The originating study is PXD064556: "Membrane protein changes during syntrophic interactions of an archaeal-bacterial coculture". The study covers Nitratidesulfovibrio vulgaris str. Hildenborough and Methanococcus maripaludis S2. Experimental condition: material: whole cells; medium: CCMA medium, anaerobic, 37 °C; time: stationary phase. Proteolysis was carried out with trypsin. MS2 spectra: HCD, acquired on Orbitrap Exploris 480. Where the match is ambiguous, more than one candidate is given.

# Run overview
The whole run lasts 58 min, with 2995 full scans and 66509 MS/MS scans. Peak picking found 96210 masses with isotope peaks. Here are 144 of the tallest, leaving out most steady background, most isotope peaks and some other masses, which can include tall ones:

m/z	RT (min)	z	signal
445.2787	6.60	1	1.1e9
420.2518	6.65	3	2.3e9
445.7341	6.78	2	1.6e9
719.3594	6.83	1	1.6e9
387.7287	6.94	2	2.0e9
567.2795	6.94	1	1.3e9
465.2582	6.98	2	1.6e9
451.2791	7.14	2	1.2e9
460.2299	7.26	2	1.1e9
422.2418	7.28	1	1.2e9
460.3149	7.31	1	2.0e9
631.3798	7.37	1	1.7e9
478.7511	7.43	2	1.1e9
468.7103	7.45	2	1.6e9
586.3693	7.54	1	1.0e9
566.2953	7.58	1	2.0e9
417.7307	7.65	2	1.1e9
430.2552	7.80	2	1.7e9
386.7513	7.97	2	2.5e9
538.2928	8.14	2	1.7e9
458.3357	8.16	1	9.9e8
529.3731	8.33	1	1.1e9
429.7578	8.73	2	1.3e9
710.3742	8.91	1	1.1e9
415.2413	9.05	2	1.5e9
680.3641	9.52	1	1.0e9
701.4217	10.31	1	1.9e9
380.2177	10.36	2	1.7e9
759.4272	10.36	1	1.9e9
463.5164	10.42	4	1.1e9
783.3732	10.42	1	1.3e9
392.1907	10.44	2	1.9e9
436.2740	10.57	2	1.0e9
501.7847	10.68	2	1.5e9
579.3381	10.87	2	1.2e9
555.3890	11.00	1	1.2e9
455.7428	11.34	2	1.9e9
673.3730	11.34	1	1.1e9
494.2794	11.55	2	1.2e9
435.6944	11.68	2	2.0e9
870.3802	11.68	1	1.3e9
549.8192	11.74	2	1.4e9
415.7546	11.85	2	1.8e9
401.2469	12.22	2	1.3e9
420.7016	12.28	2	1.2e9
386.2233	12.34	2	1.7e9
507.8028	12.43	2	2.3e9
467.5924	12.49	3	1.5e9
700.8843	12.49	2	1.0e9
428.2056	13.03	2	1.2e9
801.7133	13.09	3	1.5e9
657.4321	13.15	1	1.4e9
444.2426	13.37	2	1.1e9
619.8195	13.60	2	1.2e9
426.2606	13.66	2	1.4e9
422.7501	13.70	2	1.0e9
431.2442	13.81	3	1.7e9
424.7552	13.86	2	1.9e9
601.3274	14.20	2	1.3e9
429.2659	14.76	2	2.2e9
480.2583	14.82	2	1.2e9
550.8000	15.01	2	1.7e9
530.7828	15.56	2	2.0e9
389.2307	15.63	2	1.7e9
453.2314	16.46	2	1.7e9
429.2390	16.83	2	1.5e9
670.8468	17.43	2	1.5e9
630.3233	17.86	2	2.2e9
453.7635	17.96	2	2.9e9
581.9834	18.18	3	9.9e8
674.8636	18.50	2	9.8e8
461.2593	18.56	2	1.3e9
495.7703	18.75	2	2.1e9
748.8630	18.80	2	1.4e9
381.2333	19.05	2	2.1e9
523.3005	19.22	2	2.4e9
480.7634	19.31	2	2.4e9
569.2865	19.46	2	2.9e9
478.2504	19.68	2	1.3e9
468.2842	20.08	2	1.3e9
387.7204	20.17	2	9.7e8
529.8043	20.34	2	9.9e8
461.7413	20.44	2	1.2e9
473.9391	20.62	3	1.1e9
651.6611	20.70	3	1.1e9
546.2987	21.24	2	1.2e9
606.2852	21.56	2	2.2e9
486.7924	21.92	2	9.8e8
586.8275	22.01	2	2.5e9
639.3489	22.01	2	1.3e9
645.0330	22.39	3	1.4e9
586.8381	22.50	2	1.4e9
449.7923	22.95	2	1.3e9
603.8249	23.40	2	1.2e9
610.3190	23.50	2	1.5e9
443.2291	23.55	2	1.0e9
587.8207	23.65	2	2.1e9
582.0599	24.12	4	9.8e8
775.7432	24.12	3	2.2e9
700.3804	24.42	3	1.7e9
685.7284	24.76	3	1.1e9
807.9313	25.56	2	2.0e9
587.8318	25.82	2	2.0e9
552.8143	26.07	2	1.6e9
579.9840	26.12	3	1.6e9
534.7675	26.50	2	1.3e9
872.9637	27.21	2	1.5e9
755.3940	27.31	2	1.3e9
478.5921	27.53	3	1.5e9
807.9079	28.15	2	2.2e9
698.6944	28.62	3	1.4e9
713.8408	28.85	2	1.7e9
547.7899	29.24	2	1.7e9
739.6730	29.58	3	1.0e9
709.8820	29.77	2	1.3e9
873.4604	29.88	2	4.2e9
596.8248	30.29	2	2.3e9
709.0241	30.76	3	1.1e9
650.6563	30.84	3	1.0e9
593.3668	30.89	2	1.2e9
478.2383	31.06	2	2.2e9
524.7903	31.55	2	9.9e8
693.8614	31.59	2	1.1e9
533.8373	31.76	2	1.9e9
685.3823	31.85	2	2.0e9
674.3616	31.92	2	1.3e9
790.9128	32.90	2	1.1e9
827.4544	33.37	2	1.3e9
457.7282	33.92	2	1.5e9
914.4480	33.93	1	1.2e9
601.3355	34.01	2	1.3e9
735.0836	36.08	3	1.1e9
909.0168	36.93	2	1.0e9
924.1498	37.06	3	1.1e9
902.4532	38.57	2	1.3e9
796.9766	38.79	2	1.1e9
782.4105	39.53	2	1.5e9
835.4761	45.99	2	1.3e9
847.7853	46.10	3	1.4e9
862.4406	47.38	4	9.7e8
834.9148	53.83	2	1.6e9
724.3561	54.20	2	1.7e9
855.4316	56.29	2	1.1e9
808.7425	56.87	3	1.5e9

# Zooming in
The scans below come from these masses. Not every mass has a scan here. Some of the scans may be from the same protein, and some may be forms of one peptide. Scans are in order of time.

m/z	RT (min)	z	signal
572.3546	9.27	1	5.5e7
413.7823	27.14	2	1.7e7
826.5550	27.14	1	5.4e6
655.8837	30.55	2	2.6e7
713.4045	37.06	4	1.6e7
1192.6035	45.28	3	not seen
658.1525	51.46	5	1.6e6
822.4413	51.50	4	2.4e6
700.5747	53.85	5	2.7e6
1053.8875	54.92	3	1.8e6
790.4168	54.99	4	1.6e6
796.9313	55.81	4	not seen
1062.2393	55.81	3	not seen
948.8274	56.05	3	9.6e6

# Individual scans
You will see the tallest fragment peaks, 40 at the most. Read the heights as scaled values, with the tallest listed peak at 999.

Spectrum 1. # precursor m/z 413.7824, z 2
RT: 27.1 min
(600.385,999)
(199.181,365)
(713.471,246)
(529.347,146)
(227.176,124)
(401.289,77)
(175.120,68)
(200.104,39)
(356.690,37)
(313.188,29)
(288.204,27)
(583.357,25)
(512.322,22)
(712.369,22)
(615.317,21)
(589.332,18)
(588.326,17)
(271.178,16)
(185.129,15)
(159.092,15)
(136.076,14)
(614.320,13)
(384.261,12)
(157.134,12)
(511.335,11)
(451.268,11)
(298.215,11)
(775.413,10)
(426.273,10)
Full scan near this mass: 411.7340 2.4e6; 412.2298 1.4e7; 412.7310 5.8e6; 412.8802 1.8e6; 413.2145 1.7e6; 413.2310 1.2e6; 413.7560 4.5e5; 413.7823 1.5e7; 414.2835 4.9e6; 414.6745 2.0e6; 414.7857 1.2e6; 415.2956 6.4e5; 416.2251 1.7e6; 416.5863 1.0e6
Interpretation: LLAQILR (99%)
Fragment matches: internal LA-28 157.134 | y1 175.120 | internal LA 185.129 | a2 199.181 | internal AQ 200.104 | b2 227.176 | y2-17 271.178 | y2 288.204 | b3 298.215 | internal LAQ 313.188 | y3-17 384.261 | y3 401.289 | b4 426.273 | y4-18 511.335 | y4-17 512.322 | y4 529.347 | y5-17 583.357 | y5 600.385 | y6 713.471

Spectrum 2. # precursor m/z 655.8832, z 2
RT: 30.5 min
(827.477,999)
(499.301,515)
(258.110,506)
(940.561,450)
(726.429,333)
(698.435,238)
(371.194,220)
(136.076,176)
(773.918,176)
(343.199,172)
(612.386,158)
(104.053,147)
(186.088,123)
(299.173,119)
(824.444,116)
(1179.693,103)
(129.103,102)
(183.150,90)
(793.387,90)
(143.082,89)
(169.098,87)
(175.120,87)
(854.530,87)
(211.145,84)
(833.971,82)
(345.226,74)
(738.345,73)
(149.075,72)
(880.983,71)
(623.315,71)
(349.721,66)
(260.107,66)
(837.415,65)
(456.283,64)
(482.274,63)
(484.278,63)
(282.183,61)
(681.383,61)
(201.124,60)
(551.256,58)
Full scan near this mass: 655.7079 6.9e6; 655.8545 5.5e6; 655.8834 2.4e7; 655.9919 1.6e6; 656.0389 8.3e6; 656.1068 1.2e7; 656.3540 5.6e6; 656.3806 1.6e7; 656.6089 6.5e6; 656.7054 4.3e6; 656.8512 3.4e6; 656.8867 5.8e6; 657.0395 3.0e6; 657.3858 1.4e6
Interpretation: AADLLTNLPAGVR (90%)
Fragment matches: b2 143.082 | internal PA 169.098 | y1 175.120 | internal LP-28 183.150 | internal LP 211.145 | b3 258.110 | internal LPA 282.183 | a4 343.199 | b4 371.194 | a5 456.283 | y5-17 482.274 | b5 484.278 | y5 499.301 | y6 612.386 | y7 726.429 | y8 827.477 | y9 940.561

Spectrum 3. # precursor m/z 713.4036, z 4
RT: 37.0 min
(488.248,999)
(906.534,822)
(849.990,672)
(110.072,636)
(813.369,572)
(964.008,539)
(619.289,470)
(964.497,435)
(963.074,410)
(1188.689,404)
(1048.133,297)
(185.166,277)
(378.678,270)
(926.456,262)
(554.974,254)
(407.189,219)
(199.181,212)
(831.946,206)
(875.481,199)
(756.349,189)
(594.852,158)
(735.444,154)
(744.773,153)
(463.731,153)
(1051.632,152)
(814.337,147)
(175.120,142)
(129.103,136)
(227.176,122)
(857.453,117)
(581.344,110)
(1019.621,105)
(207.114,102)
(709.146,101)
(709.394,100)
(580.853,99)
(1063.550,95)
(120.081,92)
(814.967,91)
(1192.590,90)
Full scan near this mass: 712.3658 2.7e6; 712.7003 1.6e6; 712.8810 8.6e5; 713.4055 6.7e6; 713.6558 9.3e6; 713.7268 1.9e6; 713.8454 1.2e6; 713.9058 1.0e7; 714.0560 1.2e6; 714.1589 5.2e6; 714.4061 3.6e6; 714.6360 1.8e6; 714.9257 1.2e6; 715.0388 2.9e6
Interpretation: LLAQILRNEHPQTLALILGHMPSER (90%)
Fragment matches: H immonium 110.072 | y1 175.120 | a2 199.181 | b2 227.176 | y6(2+) 378.678 | y7(2+) 407.189 | y8(2+) 463.731 | y4 488.248 | y15(3+) 554.974 | b10(2+) 594.852 | y5 619.289 | p-17(4+) 709.146 | p-17(4+)+i 709.394 | b20(3+) 744.773 | y6 756.349 | y7 813.369 | b15(2+) 849.990 | y23(3+) 875.481 | b16(2+) 906.534 | y8 926.456 | b17(2+) 963.074 | b18(2+) 1019.621 | b19(2+) 1048.133 | b9 1051.632 | b10 1188.689

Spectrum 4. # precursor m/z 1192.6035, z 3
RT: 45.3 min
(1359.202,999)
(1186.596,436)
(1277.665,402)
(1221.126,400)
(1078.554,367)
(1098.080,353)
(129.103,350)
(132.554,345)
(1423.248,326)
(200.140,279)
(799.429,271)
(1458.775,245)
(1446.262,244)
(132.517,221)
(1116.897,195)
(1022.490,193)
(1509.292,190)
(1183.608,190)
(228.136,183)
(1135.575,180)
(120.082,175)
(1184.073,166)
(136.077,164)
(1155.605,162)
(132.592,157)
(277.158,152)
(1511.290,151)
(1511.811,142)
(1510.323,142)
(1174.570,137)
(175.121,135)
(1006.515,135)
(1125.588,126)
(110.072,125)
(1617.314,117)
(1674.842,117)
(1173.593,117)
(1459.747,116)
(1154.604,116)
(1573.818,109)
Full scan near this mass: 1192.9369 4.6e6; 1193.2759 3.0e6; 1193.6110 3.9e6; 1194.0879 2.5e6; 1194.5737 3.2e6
Interpretation: NLDSETAKYIMDQLNLESGPAPFRELGNISPR (90%)
Fragment matches: F immonium 120.082 | Y immonium 136.077 | y1 175.121 | a2 200.140 | b2 228.136 | internal YI 277.158 | y15(2+) 799.429 | b9 1022.490 | y29(3+) 1078.554 | y20(2+) 1098.080 | y30(3+) 1116.897 | b10 1135.575 | y21(2+) 1155.605 | p-18(3+) 1186.596 | y22(2+) 1221.126 | y23(2+) 1277.665 | y24(2+) 1359.202 | y25(2+) 1423.248 | y26(2+) 1458.775 | y27(2+) 1509.292 | y28(2+) 1573.818 | y29(2+) 1617.314 | y30(2+) 1674.842

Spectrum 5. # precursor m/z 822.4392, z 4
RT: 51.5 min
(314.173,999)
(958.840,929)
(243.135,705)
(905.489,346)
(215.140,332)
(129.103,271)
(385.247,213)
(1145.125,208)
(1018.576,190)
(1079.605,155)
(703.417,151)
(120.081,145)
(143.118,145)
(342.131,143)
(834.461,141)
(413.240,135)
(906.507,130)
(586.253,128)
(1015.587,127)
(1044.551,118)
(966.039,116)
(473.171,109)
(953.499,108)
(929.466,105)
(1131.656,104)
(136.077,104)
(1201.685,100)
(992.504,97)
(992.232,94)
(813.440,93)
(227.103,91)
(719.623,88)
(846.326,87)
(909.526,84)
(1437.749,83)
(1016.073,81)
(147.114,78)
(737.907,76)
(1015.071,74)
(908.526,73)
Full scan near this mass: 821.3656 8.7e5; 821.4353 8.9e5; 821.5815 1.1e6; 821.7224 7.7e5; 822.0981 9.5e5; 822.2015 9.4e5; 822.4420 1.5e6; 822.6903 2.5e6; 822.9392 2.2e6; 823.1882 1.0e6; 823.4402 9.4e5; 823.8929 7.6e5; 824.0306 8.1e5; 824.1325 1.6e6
Interpretation: LEAVPEDMLMEVDKVLQSQLIAMGGKEGKK (90%)
Fragment matches: y1-18 129.103 | y1 147.114 | a2 215.140 | internal PE 227.103 | b2 243.135 | b3 314.173 | internal PED 342.131 | a4 385.247 | b4 413.240 | internal PEDM 473.171 | internal PEDML 586.253 | y7 703.417 | y14(2+) 737.907 | y8 834.461 | y9 905.489 | y26(3+) 958.840 | y19(2+) 1015.071 | y10 1018.576 | y20(2+) 1079.605 | y11 1131.656 | y21(2+) 1145.125 | y26(2+) 1437.749

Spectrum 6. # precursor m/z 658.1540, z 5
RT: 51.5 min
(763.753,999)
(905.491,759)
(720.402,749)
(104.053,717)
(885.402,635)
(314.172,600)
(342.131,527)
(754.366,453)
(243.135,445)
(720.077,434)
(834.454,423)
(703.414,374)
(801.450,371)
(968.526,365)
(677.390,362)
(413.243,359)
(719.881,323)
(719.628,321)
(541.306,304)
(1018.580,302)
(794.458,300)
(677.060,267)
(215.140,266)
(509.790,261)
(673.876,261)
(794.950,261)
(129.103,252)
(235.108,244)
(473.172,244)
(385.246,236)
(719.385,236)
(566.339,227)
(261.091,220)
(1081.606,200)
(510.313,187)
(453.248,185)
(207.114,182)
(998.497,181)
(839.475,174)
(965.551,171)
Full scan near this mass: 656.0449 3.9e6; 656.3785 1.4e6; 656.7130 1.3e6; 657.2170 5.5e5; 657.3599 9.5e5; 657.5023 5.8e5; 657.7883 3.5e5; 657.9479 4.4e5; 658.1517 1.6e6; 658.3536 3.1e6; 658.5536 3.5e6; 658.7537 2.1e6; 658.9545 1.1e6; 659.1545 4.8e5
The same neutral mass as scan 5, at another charge and at about the same time. Recurring here: scan 5's b2, b3, b4, y7, y8, y9 and y10.
Interpretation: LEAVPEDMLMEVDKVLQSQLIAMGGKEGKK (99%)
Fragment matches: M immonium 104.053 | y1-18 129.103 | a2 215.140 | b2 243.135 | internal ME 261.091 | b3 314.172 | internal PED 342.131 | a4 385.246 | b4 413.243 | y9(2+) 453.248 | internal PEDM 473.172 | y10(2+) 509.790 | y11(2+) 566.339 | y13(2+) 673.876 | y19(3+) 677.060 | y19(3+)+i 677.390 | y7 703.414 | y20(3+) 720.077 | b7 754.366 | y21(3+) 763.753 | y15(2+) 794.458 | y22(3+) 801.450 | y8 834.454 | b8 885.402 | y9 905.491 | y18(2+) 965.551 | b9 998.497 | y10 1018.580

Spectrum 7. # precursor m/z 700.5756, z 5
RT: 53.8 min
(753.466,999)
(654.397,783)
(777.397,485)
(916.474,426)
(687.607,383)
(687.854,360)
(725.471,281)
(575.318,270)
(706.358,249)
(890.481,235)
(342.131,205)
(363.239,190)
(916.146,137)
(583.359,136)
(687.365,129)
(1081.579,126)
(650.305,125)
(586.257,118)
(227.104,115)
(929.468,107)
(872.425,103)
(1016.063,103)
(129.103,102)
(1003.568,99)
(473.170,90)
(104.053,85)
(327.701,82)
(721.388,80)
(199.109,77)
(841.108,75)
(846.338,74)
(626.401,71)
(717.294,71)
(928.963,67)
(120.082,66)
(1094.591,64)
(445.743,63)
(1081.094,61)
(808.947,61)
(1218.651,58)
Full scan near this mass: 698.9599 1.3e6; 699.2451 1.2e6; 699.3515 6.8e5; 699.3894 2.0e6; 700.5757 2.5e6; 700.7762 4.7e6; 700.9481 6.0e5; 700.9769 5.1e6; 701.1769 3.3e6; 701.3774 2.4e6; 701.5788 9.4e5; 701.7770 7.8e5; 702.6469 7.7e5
Interpretation: LARLEAVPEDMLMEVDKVLQSQLIAMGGKEGK (90%)
Fragment matches: M immonium 104.053 | y1-18 129.103 | internal PE-28 199.109 | internal PE 227.104 | b6(2+) 327.701 | internal PED 342.131 | y9(2+) 445.743 | internal PEDM 473.170 | y6 575.318 | b5 583.359 | internal PEDML 586.257 | a6 626.401 | b6 654.397 | y7 706.358 | internal PEDMLM 717.294 | a7 725.471 | b7 753.466 | y8 777.397 | y9 890.481 | y25(3+) 916.146 | y25(3+)+i 916.474 | y10 1003.568 | b10 1094.591 | y12 1218.651

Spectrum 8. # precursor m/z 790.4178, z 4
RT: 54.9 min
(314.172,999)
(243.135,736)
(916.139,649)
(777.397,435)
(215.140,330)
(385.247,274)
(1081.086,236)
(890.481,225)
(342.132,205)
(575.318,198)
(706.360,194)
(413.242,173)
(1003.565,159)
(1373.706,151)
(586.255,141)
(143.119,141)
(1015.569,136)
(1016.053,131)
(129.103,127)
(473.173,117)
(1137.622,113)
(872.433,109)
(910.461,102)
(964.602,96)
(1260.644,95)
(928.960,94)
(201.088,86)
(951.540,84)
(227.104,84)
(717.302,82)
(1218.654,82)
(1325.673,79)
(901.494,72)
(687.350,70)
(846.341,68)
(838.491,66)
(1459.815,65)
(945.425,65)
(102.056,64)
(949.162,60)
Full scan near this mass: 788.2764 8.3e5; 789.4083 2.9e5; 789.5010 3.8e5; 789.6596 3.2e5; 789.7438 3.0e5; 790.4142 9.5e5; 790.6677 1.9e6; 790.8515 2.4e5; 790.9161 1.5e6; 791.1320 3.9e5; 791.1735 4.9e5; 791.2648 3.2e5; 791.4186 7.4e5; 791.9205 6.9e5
Compared with scan 5, this peptide measures about 128.09 Da lighter. The peaks in common include scan 5's b2, b3 and b4. Moved by the same mass: scan 5's y7 to 575.318 (y6 here), y8 to 706.360 (y7 here), y9 to 777.397 (y8 here), y10 to 890.481 (y9 here), y11 to 1003.565 (y10 here).
Interpretation: LEAVPEDMLMEVDKVLQSQLIAMGGKEGK (99%)
Fragment matches: E immonium 102.056 | y1-18 129.103 | internal EA 201.088 | a2 215.140 | internal PE 227.104 | b2 243.135 | b3 314.172 | internal PED 342.132 | a4 385.247 | b4 413.242 | internal PEDM 473.173 | y6 575.318 | internal PEDML 586.255 | y7 706.360 | internal PEDMLM 717.302 | y8 777.397 | y9 890.481 | y17(2+) 901.494 | y25(3+) 916.139 | y26(3+) 949.162 | y10 1003.565 | y19(2+) 1015.569 | y20(2+) 1081.086 | y21(2+) 1137.622 | y12 1218.654 | y23(2+) 1260.644 | y25(2+) 1373.706 | y14 1459.815

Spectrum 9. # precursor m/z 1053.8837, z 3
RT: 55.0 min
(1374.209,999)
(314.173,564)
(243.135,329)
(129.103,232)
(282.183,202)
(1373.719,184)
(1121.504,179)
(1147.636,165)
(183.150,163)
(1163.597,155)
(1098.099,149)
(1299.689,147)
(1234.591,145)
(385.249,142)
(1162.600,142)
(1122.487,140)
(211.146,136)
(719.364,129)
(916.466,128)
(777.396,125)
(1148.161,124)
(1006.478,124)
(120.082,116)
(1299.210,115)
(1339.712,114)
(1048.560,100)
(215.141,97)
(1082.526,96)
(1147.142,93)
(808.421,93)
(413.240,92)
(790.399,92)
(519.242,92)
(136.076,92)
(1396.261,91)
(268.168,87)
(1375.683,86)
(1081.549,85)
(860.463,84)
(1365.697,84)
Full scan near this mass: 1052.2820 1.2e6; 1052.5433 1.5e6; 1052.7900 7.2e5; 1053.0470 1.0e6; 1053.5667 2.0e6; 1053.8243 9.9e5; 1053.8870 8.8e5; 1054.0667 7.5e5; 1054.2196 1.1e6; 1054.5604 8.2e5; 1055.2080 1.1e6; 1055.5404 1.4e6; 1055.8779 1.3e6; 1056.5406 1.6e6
Interpretation: LEAVPEDMLMEVDKVLQSQLIAMGGKEGK picked at isotope +1 (50%)
Fragment matches: y1-18 129.103 | a2 215.141 | b2 243.135 | internal AVP 268.168 | b3 314.173 | a4 385.249 | b4 413.240 | y8 777.396

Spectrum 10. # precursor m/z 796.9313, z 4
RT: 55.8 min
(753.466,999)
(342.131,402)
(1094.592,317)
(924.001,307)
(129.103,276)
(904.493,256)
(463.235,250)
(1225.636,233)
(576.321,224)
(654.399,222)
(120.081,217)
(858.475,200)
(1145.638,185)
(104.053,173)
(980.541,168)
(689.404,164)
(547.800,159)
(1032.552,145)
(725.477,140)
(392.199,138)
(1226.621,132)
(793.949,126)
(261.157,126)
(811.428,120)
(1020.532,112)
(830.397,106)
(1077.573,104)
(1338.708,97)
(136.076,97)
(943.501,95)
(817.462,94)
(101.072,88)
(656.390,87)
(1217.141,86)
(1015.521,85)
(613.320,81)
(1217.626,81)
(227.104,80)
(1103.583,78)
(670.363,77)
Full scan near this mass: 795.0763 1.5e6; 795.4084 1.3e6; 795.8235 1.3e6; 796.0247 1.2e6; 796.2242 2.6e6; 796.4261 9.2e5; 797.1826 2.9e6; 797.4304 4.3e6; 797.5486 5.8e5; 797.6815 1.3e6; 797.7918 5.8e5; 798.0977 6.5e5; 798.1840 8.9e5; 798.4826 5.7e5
Against scan 7, the neutral mass is about 314.15 Da lighter. Recurring here: that scan's b6, b7 and b10. Shifted by that mass, divided by the ion's charge: that scan's y12 to 904.493 (y9 here), y25(3+) to 811.428 (y22(3+) here).
Interpretation: LARLEAVPEDMLMEVDKVLQSQLIAMGGK (99%)
Fragment matches: Q immonium 101.072 | M immonium 104.053 | y1-18 129.103 | internal PE 227.104 | y3 261.157 | internal PED 342.131 | y4 392.199 | y5 463.235 | b10(2+) 547.800 | y6 576.321 | b11(2+) 613.320 | b6 654.399 | y7 689.404 | b7 753.466 | y15(2+) 793.949 | y22(3+) 811.428 | y8 817.462 | y16(2+) 858.475 | y9 904.493 | y17(2+) 924.001 | y18(2+) 980.541 | y10-17 1015.521 | b18(2+) 1020.532 | y10 1032.552 | b10-17 1077.573 | b10 1094.592 | y20(2+) 1103.583 | y11 1145.638 | b11 1225.636 | b12 1338.708

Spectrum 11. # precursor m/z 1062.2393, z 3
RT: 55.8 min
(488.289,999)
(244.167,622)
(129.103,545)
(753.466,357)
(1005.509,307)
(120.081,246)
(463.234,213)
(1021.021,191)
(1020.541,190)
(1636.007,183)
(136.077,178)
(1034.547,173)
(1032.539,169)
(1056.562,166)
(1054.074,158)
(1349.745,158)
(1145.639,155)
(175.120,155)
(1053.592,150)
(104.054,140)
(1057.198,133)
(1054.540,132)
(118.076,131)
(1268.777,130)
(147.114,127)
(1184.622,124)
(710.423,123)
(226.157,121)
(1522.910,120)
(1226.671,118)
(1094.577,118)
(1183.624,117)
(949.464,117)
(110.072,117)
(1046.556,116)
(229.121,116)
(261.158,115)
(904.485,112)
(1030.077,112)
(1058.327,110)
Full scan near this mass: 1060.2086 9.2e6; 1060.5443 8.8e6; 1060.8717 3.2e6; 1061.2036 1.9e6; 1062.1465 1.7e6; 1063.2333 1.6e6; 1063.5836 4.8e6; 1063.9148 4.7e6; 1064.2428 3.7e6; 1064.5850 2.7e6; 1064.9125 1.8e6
The same neutral mass as scan 10, in a different charge state and at about the same time. Recurring here: scan 10's b7, b10, b18(2+), y3, y5, y9, y10 and y11.
Interpretation: LARLEAVPEDMLMEVDKVLQSQLIAMGGK (90%)
Fragment matches: M immonium 104.054 | y1-18 129.103 | y1 147.114 | y3 261.158 | y5 463.234 | b7 753.466 | y9 904.485 | b18(2+) 1020.541 | y10 1032.539 | p-17(3+) 1056.562 | b10 1094.577 | y11 1145.639 | b21(2+) 1184.622 | y12-18 1226.671

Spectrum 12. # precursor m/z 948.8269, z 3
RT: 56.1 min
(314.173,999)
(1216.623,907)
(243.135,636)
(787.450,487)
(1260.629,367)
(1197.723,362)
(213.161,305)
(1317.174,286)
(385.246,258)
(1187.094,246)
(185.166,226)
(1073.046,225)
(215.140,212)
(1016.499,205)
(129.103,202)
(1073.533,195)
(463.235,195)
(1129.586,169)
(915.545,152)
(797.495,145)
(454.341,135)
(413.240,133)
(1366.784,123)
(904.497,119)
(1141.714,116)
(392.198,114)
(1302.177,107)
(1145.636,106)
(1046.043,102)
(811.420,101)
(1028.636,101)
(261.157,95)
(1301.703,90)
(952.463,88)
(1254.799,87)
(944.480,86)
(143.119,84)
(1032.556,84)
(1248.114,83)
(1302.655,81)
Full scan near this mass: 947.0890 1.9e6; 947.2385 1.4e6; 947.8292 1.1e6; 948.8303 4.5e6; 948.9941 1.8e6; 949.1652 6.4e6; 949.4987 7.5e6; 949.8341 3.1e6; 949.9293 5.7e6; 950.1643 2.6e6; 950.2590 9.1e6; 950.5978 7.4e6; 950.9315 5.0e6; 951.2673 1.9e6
Compared with scan 8, this peptide measures about 314.18 Da lighter. Shared peaks include scan 8's b2, b3 and b4. Shifted by that mass, divided by the ion's charge: that scan's y14 to 1145.636 (y11 here), y25(2+) to 1216.623 (y22(2+) here).
Interpretation: LEAVPEDMLMEVDKVLQSQLIAMGGK (90%)
Fragment matches: y1-18 129.103 | internal VL-28 185.166 | internal VL 213.161 | a2 215.140 | b2 243.135 | y3 261.157 | b3 314.173 | a4 385.246 | y4 392.198 | b4 413.240 | y5 463.235 | y9 904.497 | y10 1032.556 | y11 1145.636 | y22(2+) 1216.623

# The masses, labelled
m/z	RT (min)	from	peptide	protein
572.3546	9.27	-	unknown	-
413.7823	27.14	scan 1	LLAQILR	fliG
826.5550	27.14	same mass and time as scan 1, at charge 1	LLAQILR	fliG
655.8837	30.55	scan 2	AADLLTNLPAGVR	fliG
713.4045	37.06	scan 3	LLAQILRNEHPQTLALILGHMPSER	fliG
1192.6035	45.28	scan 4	NLDSETAKYIMDQLNLESGPAPFRELGNISPR	fliG
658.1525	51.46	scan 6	LEAVPEDMLMEVDKVLQSQLIAMGGKEGKK	fliG
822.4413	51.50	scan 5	LEAVPEDMLMEVDKVLQSQLIAMGGKEGKK	fliG
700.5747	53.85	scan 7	LARLEAVPEDMLMEVDKVLQSQLIAMGGKEGK	fliG
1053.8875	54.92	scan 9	LEAVPEDMLMEVDKVLQSQLIAMGGKEGK picked at isotope +1 (only a guess)	fliG, if the peptide is right
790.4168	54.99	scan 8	LEAVPEDMLMEVDKVLQSQLIAMGGKEGK	fliG
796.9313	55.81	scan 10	LARLEAVPEDMLMEVDKVLQSQLIAMGGK	fliG
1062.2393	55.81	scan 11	LARLEAVPEDMLMEVDKVLQSQLIAMGGK	fliG
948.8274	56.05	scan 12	LEAVPEDMLMEVDKVLQSQLIAMGGK	fliG

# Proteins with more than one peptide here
- Scans 1, 2, 3, 4, 5, 6, 7, 8, 10, 11 and 12: 9 peptides of Flagellar motor switch protein FliG (fliG, Q72FA2, Nitratidesulfovibrio vulgaris). These scans cover residues 90-159 and 166-198 of its 338 residues. Scan 9 may belong here too.